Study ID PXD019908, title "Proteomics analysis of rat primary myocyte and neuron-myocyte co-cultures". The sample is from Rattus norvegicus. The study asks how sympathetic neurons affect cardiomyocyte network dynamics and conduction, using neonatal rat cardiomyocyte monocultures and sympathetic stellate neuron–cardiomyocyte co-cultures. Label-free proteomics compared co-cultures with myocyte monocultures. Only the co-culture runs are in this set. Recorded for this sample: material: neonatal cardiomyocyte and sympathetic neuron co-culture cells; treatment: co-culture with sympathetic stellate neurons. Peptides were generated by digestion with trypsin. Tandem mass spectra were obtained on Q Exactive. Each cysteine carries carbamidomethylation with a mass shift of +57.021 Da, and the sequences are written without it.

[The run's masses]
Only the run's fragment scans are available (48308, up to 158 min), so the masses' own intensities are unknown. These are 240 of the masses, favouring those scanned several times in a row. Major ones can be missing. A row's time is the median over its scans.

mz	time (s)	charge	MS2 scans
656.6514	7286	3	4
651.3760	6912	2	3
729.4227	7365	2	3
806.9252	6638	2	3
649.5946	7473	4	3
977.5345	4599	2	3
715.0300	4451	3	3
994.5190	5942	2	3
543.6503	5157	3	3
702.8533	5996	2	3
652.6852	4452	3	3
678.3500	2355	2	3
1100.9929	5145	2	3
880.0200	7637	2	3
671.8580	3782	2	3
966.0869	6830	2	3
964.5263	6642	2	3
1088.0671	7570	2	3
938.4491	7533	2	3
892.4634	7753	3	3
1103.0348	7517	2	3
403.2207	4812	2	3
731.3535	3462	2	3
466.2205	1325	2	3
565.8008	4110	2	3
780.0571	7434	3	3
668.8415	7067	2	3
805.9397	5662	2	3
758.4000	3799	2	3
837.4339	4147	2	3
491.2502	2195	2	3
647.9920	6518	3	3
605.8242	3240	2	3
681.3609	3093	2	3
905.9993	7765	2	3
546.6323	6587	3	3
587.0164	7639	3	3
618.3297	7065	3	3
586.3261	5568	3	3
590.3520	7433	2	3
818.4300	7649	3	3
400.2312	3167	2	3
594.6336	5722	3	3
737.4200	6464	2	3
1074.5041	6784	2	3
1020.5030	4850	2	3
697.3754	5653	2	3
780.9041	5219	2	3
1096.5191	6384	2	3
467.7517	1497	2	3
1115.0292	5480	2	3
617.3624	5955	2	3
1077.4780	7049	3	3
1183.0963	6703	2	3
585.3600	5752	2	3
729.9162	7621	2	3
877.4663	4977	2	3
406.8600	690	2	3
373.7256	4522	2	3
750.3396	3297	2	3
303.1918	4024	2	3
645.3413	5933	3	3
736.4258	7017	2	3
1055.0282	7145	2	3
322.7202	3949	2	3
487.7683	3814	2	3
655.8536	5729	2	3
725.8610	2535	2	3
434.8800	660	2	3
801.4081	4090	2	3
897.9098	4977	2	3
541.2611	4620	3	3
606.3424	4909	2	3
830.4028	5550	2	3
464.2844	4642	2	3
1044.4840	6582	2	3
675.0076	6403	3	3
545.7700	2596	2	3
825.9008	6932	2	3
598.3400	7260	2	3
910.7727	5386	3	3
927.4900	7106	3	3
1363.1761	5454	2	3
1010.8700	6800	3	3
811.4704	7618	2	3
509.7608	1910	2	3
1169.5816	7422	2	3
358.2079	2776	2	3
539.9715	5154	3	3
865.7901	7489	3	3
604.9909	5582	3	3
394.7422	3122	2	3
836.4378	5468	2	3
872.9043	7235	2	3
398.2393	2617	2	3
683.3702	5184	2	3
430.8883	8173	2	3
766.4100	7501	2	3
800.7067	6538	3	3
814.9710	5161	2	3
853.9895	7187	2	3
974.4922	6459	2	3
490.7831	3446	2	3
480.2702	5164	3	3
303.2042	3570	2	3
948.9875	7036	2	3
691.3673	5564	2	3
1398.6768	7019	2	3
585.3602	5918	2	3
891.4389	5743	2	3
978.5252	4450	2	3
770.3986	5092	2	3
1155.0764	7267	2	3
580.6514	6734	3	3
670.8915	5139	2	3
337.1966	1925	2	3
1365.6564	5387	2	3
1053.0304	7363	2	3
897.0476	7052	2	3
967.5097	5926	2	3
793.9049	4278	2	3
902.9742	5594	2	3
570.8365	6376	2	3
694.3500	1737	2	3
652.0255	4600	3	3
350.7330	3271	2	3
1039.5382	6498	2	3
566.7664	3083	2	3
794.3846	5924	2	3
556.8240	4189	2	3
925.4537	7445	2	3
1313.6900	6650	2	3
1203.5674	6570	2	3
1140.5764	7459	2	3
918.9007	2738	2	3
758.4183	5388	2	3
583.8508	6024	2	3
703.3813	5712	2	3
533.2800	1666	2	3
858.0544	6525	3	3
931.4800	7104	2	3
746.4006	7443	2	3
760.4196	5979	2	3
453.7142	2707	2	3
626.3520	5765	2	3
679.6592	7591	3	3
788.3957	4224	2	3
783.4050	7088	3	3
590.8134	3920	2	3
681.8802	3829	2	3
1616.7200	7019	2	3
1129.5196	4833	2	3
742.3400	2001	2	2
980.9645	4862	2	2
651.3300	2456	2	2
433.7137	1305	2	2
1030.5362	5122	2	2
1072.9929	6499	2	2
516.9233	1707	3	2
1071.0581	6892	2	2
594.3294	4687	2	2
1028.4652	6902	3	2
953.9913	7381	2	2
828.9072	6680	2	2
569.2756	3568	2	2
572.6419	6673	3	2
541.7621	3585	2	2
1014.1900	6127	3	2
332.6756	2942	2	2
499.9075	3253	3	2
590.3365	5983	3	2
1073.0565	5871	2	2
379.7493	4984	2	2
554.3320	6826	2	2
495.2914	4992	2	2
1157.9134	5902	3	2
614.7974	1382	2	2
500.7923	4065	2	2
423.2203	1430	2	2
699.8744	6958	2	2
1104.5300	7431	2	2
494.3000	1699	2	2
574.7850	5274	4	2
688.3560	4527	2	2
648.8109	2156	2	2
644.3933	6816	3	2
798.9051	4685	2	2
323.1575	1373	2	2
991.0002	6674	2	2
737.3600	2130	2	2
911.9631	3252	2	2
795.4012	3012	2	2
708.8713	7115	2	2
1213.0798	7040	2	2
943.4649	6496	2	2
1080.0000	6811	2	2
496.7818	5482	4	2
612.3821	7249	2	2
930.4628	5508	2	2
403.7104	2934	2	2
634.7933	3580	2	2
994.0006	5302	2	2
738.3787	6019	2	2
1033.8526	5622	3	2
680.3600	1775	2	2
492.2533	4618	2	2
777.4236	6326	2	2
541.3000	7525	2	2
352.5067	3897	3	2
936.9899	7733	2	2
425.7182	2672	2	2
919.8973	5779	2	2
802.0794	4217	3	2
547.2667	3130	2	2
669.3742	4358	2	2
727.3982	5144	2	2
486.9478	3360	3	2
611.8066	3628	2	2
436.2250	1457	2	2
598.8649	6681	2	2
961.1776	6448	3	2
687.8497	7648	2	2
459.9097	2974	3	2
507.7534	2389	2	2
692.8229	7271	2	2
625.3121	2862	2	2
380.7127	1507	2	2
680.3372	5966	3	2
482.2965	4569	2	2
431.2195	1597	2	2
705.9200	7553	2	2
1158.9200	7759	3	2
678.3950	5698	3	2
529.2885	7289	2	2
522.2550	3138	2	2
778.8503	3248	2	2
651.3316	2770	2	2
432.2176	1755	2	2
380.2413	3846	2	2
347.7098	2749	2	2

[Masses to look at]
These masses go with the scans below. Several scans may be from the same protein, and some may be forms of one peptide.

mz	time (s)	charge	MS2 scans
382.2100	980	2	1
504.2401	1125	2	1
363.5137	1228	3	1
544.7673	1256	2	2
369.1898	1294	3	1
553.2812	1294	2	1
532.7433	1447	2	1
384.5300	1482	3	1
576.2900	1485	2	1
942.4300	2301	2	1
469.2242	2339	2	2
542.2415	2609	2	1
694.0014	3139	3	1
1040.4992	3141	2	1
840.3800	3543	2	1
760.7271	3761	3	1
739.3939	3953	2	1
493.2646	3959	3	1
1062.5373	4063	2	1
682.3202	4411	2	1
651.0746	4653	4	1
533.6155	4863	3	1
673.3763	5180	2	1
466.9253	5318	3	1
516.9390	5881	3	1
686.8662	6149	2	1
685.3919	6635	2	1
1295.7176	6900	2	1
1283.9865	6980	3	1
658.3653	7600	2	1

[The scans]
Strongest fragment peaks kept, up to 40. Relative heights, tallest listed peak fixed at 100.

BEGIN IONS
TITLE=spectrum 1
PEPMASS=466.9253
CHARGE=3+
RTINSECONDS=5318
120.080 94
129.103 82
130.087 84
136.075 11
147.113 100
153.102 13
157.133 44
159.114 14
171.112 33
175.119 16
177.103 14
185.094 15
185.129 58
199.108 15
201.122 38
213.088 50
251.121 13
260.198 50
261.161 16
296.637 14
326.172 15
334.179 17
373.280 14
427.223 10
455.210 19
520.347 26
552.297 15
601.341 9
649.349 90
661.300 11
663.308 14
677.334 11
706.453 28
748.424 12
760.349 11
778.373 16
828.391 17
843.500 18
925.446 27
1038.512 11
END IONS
Candidates, best first:
* TPDLEHSVFLLK: near certain, 99%
Ions assigned:
y1	147.113
Imm-F	120.080
y11²⁺	649.349
y1-NH3	130.087
y1-H2O	129.103
internal-PD	213.088
y2	260.198
a2	171.112
y6	706.453
y4	520.347
y7	843.500
internal-SVF	334.179
internal-FL	261.161
b2	199.108
internal-PD-CO	185.094
internal-PDL	326.172
y3	373.280
b4	427.223

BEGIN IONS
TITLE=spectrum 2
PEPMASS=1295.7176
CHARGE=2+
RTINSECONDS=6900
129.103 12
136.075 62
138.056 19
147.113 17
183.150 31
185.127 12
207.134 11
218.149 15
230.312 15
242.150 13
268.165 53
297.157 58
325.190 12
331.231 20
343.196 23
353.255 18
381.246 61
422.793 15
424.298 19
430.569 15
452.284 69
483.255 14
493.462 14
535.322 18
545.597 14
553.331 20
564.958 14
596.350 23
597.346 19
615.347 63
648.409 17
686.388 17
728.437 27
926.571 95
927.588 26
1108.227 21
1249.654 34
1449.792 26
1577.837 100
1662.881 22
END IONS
Candidates, best first:
* IAYPLGLATLGATVCYPAQSVIIAK: very likely, 90%
Ions assigned:
y15	1577.837
y9	926.571
internal-PLGLA	452.284
b6	615.347
Imm-Y	136.075
internal-PLGL	381.246
internal-PAQ	297.157
internal-PLG	268.165
y11	1249.654
b7	728.437
y13	1449.792
internal-GLAT	343.196
y3	331.231
internal-PLGLAT	553.331
b6-H2O	597.346
y1	147.113
y2	218.149
internal-PAQSV	483.255
internal-GLA	242.150
b2	185.127
y1-H2O	129.103

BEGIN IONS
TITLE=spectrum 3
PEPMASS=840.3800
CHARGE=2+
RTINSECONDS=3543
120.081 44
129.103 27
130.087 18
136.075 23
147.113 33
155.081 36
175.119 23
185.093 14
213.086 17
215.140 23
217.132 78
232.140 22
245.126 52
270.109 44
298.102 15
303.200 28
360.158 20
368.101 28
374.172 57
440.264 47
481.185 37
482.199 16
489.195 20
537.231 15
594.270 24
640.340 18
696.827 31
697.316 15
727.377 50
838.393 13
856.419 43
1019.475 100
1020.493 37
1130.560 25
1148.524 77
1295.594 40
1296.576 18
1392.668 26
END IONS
Candidates, best first:
* ATDPFEYESAEHGVK: near certain, 99%
Ions assigned:
y9	1019.475
y10	1148.524
internal-PFE	374.172
y7	727.377
y4	440.264
Imm-F	120.081
b3-H2O	270.109
y8	856.419
y11	1295.594
b2-H2O	155.081
y1	147.113
y12²⁺	696.827
y3	303.200
y1-H2O	129.103
Imm-Y	136.075
internal-DPF	360.158
y1-NH3	130.087
y6	640.340
internal-DP	213.086
internal-DP-CO	185.093

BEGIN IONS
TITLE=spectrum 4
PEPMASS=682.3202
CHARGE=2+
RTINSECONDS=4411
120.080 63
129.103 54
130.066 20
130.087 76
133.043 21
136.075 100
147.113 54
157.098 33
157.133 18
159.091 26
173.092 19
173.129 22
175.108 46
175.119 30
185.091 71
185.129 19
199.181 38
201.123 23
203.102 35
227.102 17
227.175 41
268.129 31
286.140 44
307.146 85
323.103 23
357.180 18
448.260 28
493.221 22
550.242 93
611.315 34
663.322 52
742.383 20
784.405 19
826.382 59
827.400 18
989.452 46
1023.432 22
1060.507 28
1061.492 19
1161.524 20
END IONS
Candidates, best first:
* TTTAYYIGWCK: near certain, 99%
Ions assigned:
Imm-Y	136.075
y4	550.242
y2	307.146
y1-NH3	130.087
b2-H2O	185.091
y6	826.382
y1-H2O	129.103
y1	147.113
y5	663.322
a2	175.108
y7	989.452
b3-H2O	286.140
b2	203.102
y8	1060.507
Imm-W	159.091
y3	493.221
Imm-C(cam)	133.043
y9	1161.524
internal-TA	173.092
b4-H2O	357.180

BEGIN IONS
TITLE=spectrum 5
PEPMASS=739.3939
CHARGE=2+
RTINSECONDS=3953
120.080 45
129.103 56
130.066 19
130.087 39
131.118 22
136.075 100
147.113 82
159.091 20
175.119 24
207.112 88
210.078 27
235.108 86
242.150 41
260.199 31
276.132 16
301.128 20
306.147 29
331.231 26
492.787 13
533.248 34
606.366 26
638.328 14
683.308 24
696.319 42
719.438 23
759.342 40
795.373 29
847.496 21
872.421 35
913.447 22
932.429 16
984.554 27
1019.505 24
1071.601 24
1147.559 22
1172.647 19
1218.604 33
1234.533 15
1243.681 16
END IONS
Candidates, best first:
* AYATSHQIFQAIK: near certain, 99%
Ions assigned:
Imm-Y	136.075
a2	207.112
b2	235.108
y1	147.113
y1-H2O	129.103
Imm-F	120.080
internal-QI	242.150
b7	759.342
y1-NH3	130.087
b8	872.421
b11	1218.604
y2	260.199
b3	306.147
y8	984.554
y5	606.366
y3	331.231
b9	1019.505
y9	1071.601
y6	719.438
b10	1147.559
y7	847.496
y10	1172.647
y11	1243.681
y8²⁺	492.787

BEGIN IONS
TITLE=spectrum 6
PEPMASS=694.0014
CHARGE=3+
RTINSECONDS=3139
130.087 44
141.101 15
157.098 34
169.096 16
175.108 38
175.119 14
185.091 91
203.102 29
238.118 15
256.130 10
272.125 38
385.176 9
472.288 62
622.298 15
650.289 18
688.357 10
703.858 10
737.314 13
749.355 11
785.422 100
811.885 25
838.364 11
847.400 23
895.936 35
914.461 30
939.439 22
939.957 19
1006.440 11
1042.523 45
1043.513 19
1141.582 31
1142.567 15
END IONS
Candidates, best first:
* TTSPATDAGHVQEPSEPSLR: near certain, 99%
Ions assigned:
y7	785.422
b2-H2O	185.091
y4	472.288
y9	1042.523
b3-H2O	272.125
a2	175.108
y17²⁺	895.936
y10	1141.582
y8	914.461
b2	203.102
y15²⁺	811.885
y16²⁺	847.400
y18²⁺	939.439
internal-PA	169.096
internal-SPA-H2O	238.118
internal-PA-CO	141.101
y1	175.119
y6	688.357
y13²⁺	703.858
internal-SPA	256.130

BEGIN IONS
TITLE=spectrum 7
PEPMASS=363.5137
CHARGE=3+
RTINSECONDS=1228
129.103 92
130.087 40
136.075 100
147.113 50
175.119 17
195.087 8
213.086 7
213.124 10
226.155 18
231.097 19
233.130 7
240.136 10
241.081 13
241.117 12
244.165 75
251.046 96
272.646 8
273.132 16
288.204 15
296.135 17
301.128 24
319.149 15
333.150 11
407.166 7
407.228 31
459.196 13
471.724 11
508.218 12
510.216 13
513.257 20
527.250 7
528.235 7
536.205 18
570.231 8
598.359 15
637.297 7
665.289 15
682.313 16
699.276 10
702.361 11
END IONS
Candidates, best first:
* KEEGTHYPK: very likely, 90%
Ions assigned:
Imm-Y	136.075
y1-H2O	129.103
y2	244.165
y1	147.113
y1-NH3	130.087
y3	407.228
internal-HY	301.128
y2-H2O	226.155
internal-GTH	296.135
b6	682.313
b5²⁺	273.132
b6-NH3	665.289
internal-GTHY	459.196
b2-NH3	241.117
b6-NH3²⁺	333.150
y6	702.361
b8²⁺	471.724
b2-H2O	240.136
y4²⁺	272.646
b5-NH3	528.235
b5-H2O	527.250

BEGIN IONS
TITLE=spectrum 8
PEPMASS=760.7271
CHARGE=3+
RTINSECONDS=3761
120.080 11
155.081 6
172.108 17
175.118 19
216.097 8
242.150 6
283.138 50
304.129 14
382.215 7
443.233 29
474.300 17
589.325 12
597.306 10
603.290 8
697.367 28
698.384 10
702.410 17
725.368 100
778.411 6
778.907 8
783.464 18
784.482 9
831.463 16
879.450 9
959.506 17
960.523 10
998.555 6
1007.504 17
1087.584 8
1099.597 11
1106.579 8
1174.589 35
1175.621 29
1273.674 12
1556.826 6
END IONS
Candidates, best first:
* RGAGTPGQPGQVSQQELDTVVR: near certain, 99%
Ions assigned:
b8	725.368
internal-PGQ	283.138
y10	1174.589
b5	443.233
a8	697.367
y1	175.118
y8	959.506
b11	1007.504
y6	702.410
y4	474.300
y7	831.463
y11	1273.674
y5	589.325
b7	597.306
b10	879.450
b12	1106.579
y14²⁺ iso1	778.907
internal-SQ	216.097
y9	1087.584
y14²⁺	778.411
internal-PG	155.081

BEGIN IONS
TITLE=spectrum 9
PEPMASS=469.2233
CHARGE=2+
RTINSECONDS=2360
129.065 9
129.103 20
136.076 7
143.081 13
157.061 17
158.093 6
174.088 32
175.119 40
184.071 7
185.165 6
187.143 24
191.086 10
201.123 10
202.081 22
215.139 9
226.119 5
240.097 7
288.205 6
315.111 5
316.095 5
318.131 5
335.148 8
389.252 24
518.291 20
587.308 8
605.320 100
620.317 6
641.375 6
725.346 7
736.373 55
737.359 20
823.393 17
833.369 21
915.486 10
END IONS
Candidates, best first:
* NSMSETLR: near certain, 99%
Ions assigned:
y5	605.320
y6	736.373
y1	175.119
a2	174.088
internal-TL-CO	187.143
y3	389.252
b2	202.081
y4	518.291
y7	823.393
internal-TL	215.139
y5-H2O	587.308
b2-H2O	184.071
y2	288.205
y1-NH3	158.093
b3-H2O	315.111
b3-NH3	316.095
internal-SET	318.131

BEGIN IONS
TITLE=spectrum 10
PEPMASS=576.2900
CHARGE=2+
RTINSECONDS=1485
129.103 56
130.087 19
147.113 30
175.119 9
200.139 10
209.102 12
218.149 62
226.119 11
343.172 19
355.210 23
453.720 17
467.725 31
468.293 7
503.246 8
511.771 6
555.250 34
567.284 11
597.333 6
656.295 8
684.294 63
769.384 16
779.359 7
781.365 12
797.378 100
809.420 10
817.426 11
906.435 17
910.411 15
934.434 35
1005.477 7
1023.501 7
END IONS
Candidates, best first:
* EGRPDEIHAK: very likely, 90%
Ions assigned:
b7	797.378
b6	684.294
y2	218.149
y1-H2O	129.103
b8	934.434
b5	555.250
b8²⁺	467.725
y1	147.113
y3	355.210
b3	343.172
y1-NH3	130.087
a7	769.384
internal-HA	209.102
prec-H2O²⁺	567.284
y7	809.420
y2-H2O	200.139
b9²⁺	503.246
a6	656.295
b7-H2O	779.359
y4	468.293
b9	1005.477
y9²⁺	511.771
y5	597.333

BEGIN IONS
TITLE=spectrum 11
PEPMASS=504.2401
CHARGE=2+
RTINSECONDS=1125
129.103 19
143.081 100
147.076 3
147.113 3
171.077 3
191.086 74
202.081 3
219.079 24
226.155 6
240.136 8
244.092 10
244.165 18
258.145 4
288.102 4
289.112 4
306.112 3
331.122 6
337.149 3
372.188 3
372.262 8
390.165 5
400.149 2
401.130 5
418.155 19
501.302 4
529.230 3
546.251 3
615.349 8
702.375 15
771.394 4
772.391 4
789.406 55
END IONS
Candidates, best first:
* SMSSNEKPK: very likely, 90%
Ions assigned:
a2	191.086
y7	789.406
b2	219.079
y1-H2O	129.103
internal-SSNE	418.155
y2	244.165
y6	702.375
internal-NE	244.092
internal-EK-H2O	240.136
y3	372.262
y5	615.349
y2-H2O	226.155
internal-SNE	331.122
internal-SSN	289.112
y4	501.302
internal-EK	258.145
b3-H2O	288.102
y7-NH3	772.391
y7-H2O	771.394
b3	306.112
internal-NEK	372.188
y1	147.113
internal-SN	202.081

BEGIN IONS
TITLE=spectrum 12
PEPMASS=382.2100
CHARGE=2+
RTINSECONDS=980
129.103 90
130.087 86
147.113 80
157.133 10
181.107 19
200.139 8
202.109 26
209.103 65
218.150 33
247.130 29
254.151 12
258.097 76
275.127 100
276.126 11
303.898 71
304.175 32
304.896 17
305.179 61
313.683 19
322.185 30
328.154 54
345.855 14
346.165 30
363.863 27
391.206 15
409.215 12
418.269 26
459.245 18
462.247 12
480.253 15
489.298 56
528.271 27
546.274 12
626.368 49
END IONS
Candidates, best first:
* HHAISAK: very likely, 90%
* KAQM[Oxidation]AAK: long shot, 5%
Ions assigned (first sequence):
b2	275.127
y1-H2O	129.103
y1-NH3	130.087
y1	147.113
internal-HA	209.103
y3	305.179
y5	489.298
b3-H2O	328.154
y6	626.368
y2	218.150
b3	346.165
internal-HAI	322.185
a2	247.130
b5-H2O	528.271
y4	418.269
internal-HA-CO	181.107
y6²⁺	313.683
b4	459.245
internal-HAIS	409.215
b5	546.274
y2-H2O	200.139

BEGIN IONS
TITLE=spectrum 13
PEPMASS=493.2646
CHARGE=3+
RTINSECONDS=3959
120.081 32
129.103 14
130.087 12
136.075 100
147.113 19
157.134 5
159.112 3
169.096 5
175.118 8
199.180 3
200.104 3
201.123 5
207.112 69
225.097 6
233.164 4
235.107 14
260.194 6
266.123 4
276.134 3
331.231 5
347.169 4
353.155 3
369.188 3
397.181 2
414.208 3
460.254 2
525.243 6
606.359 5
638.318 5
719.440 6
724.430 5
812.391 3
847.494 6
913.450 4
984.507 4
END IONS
The same neutral mass as scan 5, at another charge and at about the same time. The peaks in common include scan 5's b2, y1, y2, y3, y5, y6 and y7.
Candidates, best first:
* AYATSHQIFQAIK: near certain, 99%
Ions assigned:
Imm-Y	136.075
a2	207.112
Imm-F	120.081
y1	147.113
y1-H2O	129.103
b2	235.107
y1-NH3	130.087
y7	847.494
y6	719.440
internal-SH	225.097
y2	260.194
y5	606.359
y3	331.231
internal-HQ	266.123
internal-FQA	347.169
internal-SHQ	353.155
internal-QA	200.104
internal-FQ	276.134
internal-IFQA	460.254
internal-ATSH	397.181

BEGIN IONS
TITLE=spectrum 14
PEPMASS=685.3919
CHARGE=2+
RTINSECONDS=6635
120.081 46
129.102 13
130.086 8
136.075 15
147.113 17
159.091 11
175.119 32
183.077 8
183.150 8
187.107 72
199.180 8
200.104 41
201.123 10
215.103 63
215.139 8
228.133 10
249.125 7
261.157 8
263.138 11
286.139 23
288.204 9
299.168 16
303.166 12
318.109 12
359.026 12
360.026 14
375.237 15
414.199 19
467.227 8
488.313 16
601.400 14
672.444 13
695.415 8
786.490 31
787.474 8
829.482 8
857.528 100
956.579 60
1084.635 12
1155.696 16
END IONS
Candidates, best first:
* DVAQVANAILSIR: near certain, 99%
Ions assigned:
y8	857.528
a2	187.107
b2	215.103
y9	956.579
internal-AQ	200.104
y1	175.119
y7	786.490
b3	286.139
b4	414.199
y4	488.313
y11	1155.696
y3	375.237
y5	601.400
y6	672.444
y10	1084.635
internal-QV	228.133
internal-LS	201.123
y2	288.204

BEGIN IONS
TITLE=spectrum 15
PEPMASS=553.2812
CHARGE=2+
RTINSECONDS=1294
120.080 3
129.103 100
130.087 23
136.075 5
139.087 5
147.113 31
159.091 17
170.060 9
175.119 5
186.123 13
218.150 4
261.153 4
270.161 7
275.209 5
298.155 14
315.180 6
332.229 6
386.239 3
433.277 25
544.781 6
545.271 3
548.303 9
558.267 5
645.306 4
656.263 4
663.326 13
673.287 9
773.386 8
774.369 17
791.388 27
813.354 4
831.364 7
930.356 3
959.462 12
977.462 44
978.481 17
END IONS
Candidates, best first:
* KWQDDTGKK: very likely, 90%
Ions assigned:
y1-H2O	129.103
y8	977.462
y1	147.113
y7	791.388
y4	433.277
y1-NH3	130.087
y7-NH3	774.369
Imm-W	159.091
b2-NH3	298.155
internal-GK	186.123
y6	663.326
b8	959.462
b5	673.287
y5	548.303
y7-H2O	773.386
b7	831.364
y3	332.229
b2	315.180
prec-NH3²⁺	544.781
y2	275.209
b4	558.267
b7-H2O	813.354
b5-NH3	656.263

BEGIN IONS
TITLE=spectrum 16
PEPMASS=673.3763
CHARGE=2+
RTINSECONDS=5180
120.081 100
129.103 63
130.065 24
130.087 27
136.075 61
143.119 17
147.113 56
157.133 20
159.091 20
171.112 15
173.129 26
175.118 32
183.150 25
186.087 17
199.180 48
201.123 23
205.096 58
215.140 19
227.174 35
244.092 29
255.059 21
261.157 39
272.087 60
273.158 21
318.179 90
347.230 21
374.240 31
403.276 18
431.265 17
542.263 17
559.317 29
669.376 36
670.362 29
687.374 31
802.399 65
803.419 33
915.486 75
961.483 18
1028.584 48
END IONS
Candidates, best first:
* [Acetyl]-FLKIAEVGAGGNK: very likely, 90%
Ions assigned:
Imm-F	120.081
y3	318.179
y10	915.486
y9	802.399
y1-H2O	129.103
y1	147.113
b10	1028.584
y2	261.157
y1-NH3	130.087
a3	403.276
b3	431.265
internal-GAG	186.087

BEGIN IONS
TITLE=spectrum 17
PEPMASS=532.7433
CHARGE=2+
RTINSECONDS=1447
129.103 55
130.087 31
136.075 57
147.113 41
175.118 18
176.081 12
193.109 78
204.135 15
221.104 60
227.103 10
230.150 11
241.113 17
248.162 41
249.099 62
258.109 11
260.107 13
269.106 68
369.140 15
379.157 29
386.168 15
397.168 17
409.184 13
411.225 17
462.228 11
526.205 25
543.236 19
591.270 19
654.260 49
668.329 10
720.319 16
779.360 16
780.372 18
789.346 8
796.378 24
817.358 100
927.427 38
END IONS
Candidates, best first:
* HMQEQYTK: near certain, 99%
Ions assigned:
b2	269.106
Imm-Y	136.075
y1-H2O	129.103
b5	654.260
y1	147.113
y2	248.162
y7	927.427
y1-NH3	130.087
b3-H2O	379.157
b4	526.205
y6	796.378
y3	411.225
a2	241.113
b3	397.168
y6-NH3	779.360
internal-QEQ	386.168
internal-MQ	260.107
internal-QE	258.109
y2-H2O	230.150
y5	668.329

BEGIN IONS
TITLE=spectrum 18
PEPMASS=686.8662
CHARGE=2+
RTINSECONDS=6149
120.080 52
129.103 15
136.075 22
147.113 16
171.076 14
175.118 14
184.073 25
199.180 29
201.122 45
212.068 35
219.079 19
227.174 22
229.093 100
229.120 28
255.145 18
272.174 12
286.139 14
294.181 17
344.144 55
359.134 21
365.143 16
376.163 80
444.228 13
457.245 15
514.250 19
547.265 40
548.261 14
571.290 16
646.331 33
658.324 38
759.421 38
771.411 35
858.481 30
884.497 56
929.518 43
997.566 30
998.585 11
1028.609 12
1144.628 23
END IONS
Candidates, best first:
* NNFIIISNYFK: near certain, 99%
Ions assigned:
b2	229.093
b3	376.163
y7	884.497
Imm-F	120.080
internal-IS	201.122
y5	658.324
y6	771.411
b2-NH3	212.068
y8	997.566
internal-II-CO	199.180
y9	1144.628
Imm-Y	136.075
internal-II	227.174
b3-NH3	359.134
y2	294.181
y1	147.113
internal-SNY	365.143
y4	571.290
y1-H2O	129.103
y3	457.245

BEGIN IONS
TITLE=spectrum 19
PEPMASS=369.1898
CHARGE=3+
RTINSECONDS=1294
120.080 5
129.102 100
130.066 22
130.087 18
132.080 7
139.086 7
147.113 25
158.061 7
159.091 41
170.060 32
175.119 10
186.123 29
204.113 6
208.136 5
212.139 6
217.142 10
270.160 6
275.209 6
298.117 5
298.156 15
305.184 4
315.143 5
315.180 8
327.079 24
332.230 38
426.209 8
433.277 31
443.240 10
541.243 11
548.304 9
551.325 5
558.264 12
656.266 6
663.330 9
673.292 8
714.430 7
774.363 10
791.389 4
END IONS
Same neutral mass as scan 15, at another charge and at about the same time. The peaks in common include that scan's b5, y1, y2, y3, y4, y5, y6 and y7.
Candidates, best first:
* KWQDDTGKK: very likely, 90%
Ions assigned:
y1-H2O	129.102
Imm-W	159.091
y3	332.230
y4	433.277
internal-GK	186.123
y1	147.113
y1-NH3	130.087
b2-NH3	298.156
b4	558.264
b4-NH3	541.243
b3	443.240
y4²⁺	217.142
y7-NH3	774.363
y6	663.330
y5	548.304
b3-NH3	426.209
b5	673.292
b2	315.180
b5-NH3	656.266
y2	275.209
internal-WQ	315.143
y4-H2O²⁺	208.136
y7	791.389

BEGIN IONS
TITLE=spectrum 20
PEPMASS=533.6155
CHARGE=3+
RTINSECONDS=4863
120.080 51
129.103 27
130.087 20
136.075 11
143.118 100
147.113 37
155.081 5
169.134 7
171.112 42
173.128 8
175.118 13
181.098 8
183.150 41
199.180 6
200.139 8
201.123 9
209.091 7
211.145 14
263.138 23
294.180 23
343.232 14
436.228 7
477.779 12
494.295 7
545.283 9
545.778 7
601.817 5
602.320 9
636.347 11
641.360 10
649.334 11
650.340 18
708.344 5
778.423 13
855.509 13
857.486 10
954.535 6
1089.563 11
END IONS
Candidates, best first:
* GLEPLSSHHFSLFK: near certain, 99%
Ions assigned:
a2	143.118
Imm-F	120.080
b2	171.112
internal-PL-CO	183.150
y1	147.113
y1-H2O	129.103
y2	294.180
y1-NH3	130.087
y11²⁺	650.340
internal-PL	211.145
y6	778.423
y9	1089.563
y5	641.360
internal-LS	201.123
y9²⁺	545.283
internal-LS-CO	173.128
y4	494.295
y10²⁺	601.817

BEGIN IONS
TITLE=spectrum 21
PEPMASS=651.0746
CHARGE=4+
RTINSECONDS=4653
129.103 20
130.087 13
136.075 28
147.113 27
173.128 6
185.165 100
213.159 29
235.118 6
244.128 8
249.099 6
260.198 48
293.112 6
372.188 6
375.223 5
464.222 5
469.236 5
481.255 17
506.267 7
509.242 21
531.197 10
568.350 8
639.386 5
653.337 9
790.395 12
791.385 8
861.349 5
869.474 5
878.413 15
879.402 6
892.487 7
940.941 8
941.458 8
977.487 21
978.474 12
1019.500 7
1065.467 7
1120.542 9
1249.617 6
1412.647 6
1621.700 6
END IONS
Candidates, best first:
* LVSGVQHPGSAGVYETTQHFMDIK: very likely, 90%
Ions assigned:
a2	185.165
y2	260.198
b2	213.159
Imm-Y	136.075
y1	147.113
y1-H2O	129.103
y1-NH3	130.087
y6	790.395
y9	1120.542
y5	653.337
y17²⁺	940.941
internal-VSG	244.128
y8	1019.500
y4	506.267
internal-YE	293.112
internal-SGVQ	372.188
internal-HP	235.118
y11	1412.647
y3	375.223

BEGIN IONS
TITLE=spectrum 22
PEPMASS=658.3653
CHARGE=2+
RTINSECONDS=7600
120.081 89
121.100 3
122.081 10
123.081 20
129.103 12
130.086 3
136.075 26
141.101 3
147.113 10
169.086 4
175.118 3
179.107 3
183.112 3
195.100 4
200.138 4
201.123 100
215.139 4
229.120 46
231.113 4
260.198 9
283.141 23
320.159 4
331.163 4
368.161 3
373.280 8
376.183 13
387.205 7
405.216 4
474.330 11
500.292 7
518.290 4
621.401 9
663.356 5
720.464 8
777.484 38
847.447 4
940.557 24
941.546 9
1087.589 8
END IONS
Candidates, best first:
* DLFYGVFTLIK: near certain, 99%
Ions assigned:
a2	201.123
Imm-F	120.081
b2	229.120
y7	777.484
Imm-Y	136.075
y8	940.557
b3	376.183
y1-H2O	129.103
y4	474.330
y1	147.113
y2	260.198
y5	621.401
y6	720.464
y3	373.280
internal-YGV	320.159
internal-GVFT	405.216
internal-TL	215.139
y1-NH3	130.086
internal-FYG	368.161

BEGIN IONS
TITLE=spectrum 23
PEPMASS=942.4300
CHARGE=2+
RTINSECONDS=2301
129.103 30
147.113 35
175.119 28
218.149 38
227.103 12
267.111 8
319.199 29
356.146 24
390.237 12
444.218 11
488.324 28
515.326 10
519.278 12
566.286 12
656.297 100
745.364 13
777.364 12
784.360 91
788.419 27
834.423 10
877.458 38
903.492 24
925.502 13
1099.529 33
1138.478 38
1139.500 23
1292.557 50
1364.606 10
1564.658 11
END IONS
Candidates, best first:
* ASERPDQPPCPEEATAK isolated at M+1: near certain, 99%
Ions assigned:
b6	656.297
b7	784.360
b10	1138.478
y2	218.149
y1	147.113
y10	1099.529
y1-H2O	129.103
y3	319.199
internal-PEE	356.146
y7	745.364
internal-PE	227.103
y4	390.237
y5	519.278
b4	444.218
b14	1564.658
b12	1364.606

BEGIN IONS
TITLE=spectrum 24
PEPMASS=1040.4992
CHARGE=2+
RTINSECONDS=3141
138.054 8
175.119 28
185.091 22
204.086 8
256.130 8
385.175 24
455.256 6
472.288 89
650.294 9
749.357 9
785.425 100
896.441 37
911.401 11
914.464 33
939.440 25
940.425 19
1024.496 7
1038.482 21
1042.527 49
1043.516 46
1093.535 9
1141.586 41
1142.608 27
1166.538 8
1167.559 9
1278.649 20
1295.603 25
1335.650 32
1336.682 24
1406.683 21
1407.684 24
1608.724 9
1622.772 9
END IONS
Same neutral mass as scan 6, in a different charge state and at about the same time. Shared peaks include that scan's y1, y4, y7, y8, y9, y10 and y18²⁺.
Candidates, best first:
* TTSPATDAGHVQEPSEPSLR: near certain, 99%
Ions assigned:
y7	785.425
y4	472.288
y9	1042.527
y10	1141.586
y8-H2O	896.441
y8	914.464
y12	1335.650
y1	175.119
b13	1295.603
y18²⁺	939.440
y13 iso1	1407.684
b2-H2O	185.091
b11	1038.482
y13	1406.683
y11	1278.649
b16	1608.724
y15	1622.772
internal-SPA	256.130
b12	1166.538
y9-H2O	1024.496
y4-NH3	455.256

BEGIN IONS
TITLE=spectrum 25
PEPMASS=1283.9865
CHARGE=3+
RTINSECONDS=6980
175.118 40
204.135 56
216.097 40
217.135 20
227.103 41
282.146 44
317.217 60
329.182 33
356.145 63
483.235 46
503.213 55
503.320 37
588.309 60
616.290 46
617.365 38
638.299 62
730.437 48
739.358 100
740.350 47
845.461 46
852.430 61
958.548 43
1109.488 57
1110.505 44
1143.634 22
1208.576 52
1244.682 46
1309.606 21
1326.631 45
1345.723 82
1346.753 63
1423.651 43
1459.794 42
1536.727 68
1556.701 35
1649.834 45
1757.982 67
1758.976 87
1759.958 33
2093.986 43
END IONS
Candidates, best first:
* MIHTPDADLDVTNILQADEPTTLTTNALDLNSVLGK: near certain, 99%
Ions assigned:
y17 iso1	1758.976
y13	1345.723
b14	1536.727
y17	1757.982
y3	317.217
b10	1109.488
y2	204.135
b11	1208.576
y7	730.437
y8	845.461
y12	1244.682
b4	483.235
b15	1649.834
y9	958.548
b13	1423.651
internal-EP	227.103
internal-TN	216.097
y6	617.365
y5	503.320
internal-TNI	329.182
y11	1143.634
b12	1309.606
a2	217.135

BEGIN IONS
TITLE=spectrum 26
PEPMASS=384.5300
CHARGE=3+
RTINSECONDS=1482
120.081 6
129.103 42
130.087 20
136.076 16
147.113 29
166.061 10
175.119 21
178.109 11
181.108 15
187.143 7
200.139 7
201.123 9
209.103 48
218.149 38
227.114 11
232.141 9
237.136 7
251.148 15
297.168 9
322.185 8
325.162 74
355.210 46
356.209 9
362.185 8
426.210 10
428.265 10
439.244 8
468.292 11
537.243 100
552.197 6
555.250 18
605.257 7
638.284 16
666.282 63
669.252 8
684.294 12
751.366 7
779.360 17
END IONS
Same neutral mass as scan 10, in a different charge state and at about the same time. The peaks in common include that scan's b5, b6, y1, y2, y3 and y4.
Candidates, best first:
* EGRPDEIHAK: near certain, 99%
Ions assigned:
b5-H2O	537.243
b3-H2O	325.162
b6-H2O	666.282
internal-HA	209.103
y3	355.210
y1-H2O	129.103
y2	218.149
y1	147.113
y1-NH3	130.087
b5	555.250
b7-H2O	779.360
internal-HA-CO	181.108
internal-IH	251.148
b6	684.294
y3²⁺	178.109
y4	468.292
internal-GRPD	426.210
y2-NH3	201.123
internal-IHA	322.185
y2-H2O	200.139

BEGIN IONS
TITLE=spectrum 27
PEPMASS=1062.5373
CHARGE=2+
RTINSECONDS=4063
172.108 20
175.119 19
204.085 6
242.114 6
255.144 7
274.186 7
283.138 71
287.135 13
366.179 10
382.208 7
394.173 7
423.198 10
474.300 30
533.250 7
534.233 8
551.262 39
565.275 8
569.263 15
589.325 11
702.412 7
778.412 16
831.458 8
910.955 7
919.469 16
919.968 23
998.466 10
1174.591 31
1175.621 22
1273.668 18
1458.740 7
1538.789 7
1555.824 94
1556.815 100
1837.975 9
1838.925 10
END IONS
Relative to scan 8, this peptide measures about 156.10 Da lighter. Recurring here: that scan's y1, y4, y5, y6, y7, y10, y11 and y14²⁺. Moved by the same mass: that scan's b5 to 287.135 (b4 here), b8 to 569.263 (b7 here).
Candidates, best first:
* GAGTPGQPGQVSQQELDTVVR: near certain, 99%
Ions assigned:
y14 iso1	1556.815
y14	1555.824
internal-PGQ	283.138
b7-H2O	551.262
y10	1174.591
y4	474.300
y17²⁺ iso1	919.968
y1	175.119
y11	1273.668
y17²⁺	919.469
y14²⁺	778.412
b7	569.263
b4	287.135
y5	589.325
b5-H2O	366.179
b6-H2O	423.198
y17	1837.975
y7	831.458
y6	702.412
y13	1458.740
internal-PGQV	382.208
y17-NH3²⁺	910.955
y2	274.186
y14-NH3	1538.789

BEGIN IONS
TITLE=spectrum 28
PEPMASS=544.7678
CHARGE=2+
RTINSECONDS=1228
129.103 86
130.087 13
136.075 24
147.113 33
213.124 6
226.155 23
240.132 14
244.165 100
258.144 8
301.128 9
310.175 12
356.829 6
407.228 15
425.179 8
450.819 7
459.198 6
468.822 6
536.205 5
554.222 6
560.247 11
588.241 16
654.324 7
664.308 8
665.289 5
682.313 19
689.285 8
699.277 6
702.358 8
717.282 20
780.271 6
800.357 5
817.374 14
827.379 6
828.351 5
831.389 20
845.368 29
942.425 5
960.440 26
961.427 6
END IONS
Same neutral mass as scan 7, at another charge and at about the same time. Shared peaks include scan 7's b6, y1, y2, y3 and y6.
Candidates, best first:
* KEEGTHYPK: very likely, 90%
Ions assigned:
y2	244.165
y1-H2O	129.103
y1	147.113
b7	845.368
y8	960.440
Imm-Y	136.075
y2-H2O	226.155
y7	831.389
b6	682.313
y3	407.228
b2-H2O	240.132
y1-NH3	130.087
internal-HY	301.128
y6	702.358
internal-EGTH	425.179
b6-H2O	664.308
b2	258.144
b7-H2O	827.379
internal-GTHY	459.198
b8	942.425
b6-NH3	665.289
b7-NH3	828.351

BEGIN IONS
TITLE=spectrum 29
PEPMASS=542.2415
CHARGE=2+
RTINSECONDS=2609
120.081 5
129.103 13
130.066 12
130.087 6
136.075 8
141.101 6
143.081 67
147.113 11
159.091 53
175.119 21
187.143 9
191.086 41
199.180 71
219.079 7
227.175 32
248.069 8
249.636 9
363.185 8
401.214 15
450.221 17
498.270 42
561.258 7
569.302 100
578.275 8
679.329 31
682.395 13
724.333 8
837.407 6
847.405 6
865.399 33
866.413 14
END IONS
Candidates, best first:
* SMWTQSSEK: near certain, 99%
Ions assigned:
Imm-W	159.091
a2	191.086
y7	865.399
y6	679.329
y4	450.221
y1-H2O	129.103
y1	147.113
y5	578.275
y3	363.185
b2	219.079
y1-NH3	130.087

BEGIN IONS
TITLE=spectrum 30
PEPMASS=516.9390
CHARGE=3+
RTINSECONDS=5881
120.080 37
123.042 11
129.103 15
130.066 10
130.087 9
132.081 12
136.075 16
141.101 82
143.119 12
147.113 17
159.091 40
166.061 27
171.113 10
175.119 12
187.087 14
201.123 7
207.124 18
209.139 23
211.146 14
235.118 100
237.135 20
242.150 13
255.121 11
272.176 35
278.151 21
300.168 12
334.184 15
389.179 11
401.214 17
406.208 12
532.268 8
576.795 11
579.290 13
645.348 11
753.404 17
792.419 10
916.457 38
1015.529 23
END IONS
Candidates, best first:
* IWPHVYSFLQMK: near certain, 99%
Ions assigned:
Imm-W	159.091
y7	916.457
Imm-F	120.080
a2	272.176
y8	1015.529
y2	278.151
y1	147.113
y6	753.404
Imm-Y	136.075
y1-H2O	129.103
internal-PHV	334.184
b2	300.168
y3	406.208
y3-NH3	389.179
y9²⁺	576.795
y1-NH3	130.087

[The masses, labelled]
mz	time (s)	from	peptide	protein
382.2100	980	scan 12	HHAISAK	-
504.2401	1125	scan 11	SMSSNEKPK	Lman1
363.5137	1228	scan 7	KEEGTHYPK	Mnda
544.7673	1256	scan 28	KEEGTHYPK	Mnda
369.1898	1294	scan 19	KWQDDTGKK	Rpl3
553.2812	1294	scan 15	KWQDDTGKK	Rpl3
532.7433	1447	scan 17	HMQEQYTK	Mnda
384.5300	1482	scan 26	EGRPDEIHAK	Apool
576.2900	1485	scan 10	EGRPDEIHAK	Apool
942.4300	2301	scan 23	ASERPDQPPCPEEATAK isolated at M+1	Mnda
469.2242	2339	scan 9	NSMSETLR	a variant or close relative of Lman1
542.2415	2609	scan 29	SMWTQSSEK	Apool
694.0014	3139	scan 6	TTSPATDAGHVQEPSEPSLR	Aimp2
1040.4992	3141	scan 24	TTSPATDAGHVQEPSEPSLR	Aimp2
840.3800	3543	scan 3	ATDPFEYESAEHGVK	Mnda
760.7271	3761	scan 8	RGAGTPGQPGQVSQQELDTVVR	Lman1
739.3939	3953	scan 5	AYATSHQIFQAIK	Apool
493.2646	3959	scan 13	AYATSHQIFQAIK	Apool
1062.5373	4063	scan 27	GAGTPGQPGQVSQQELDTVVR	Lman1
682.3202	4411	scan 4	TTTAYYIGWCK	Apool
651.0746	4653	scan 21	LVSGVQHPGSAGVYETTQHFMDIK	Lman1
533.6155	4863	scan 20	GLEPLSSHHFSLFK	Mnda
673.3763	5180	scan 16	[Acetyl]-FLKIAEVGAGGNK	Pura
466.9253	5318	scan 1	TPDLEHSVFLLK	Apool
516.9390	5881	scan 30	IWPHVYSFLQMK	Ak3
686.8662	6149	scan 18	NNFIIISNYFK	Mnda
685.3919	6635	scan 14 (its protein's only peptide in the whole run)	DVAQVANAILSIR	Lamb3 (rests on one peptide)
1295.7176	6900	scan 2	IAYPLGLATLGATVCYPAQSVIIAK	Apool
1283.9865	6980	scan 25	MIHTPDADLDVTNILQADEPTTLTTNALDLNSVLGK	Aimp2
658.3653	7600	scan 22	DLFYGVFTLIK	Mnda

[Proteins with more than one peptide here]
- Scans 1, 2, 4, 5, 10, 13, 26 and 29: 6 peptides of MICOS complex subunit (Apool, A6IV95). These scans cover residues 70-80, 138-162, 168-189 and 201-222 of its 265 residues.
- Scans 3, 7, 17, 18, 20, 22, 23 and 28: 7 peptides of Interferon activated gene 204 (Mnda, Q5U2R8). These scans cover residues 13-26, 38-45, 157-173, 226-240, 270-280, 328-338 and 420-428 of its 438 residues.
- Scans 6, 24 and 25: 2 peptides of Aminoacyl tRNA synthase complex-interacting multifunctional protein 2 (Aimp2, Q32PX2). These scans cover residues 34-53 and 79-114 of its 320 residues.
- Scans 8, 9, 11, 21 and 27: 5 peptides of Protein ERGIC-53 (Lman1, Q62902) or of its close relatives.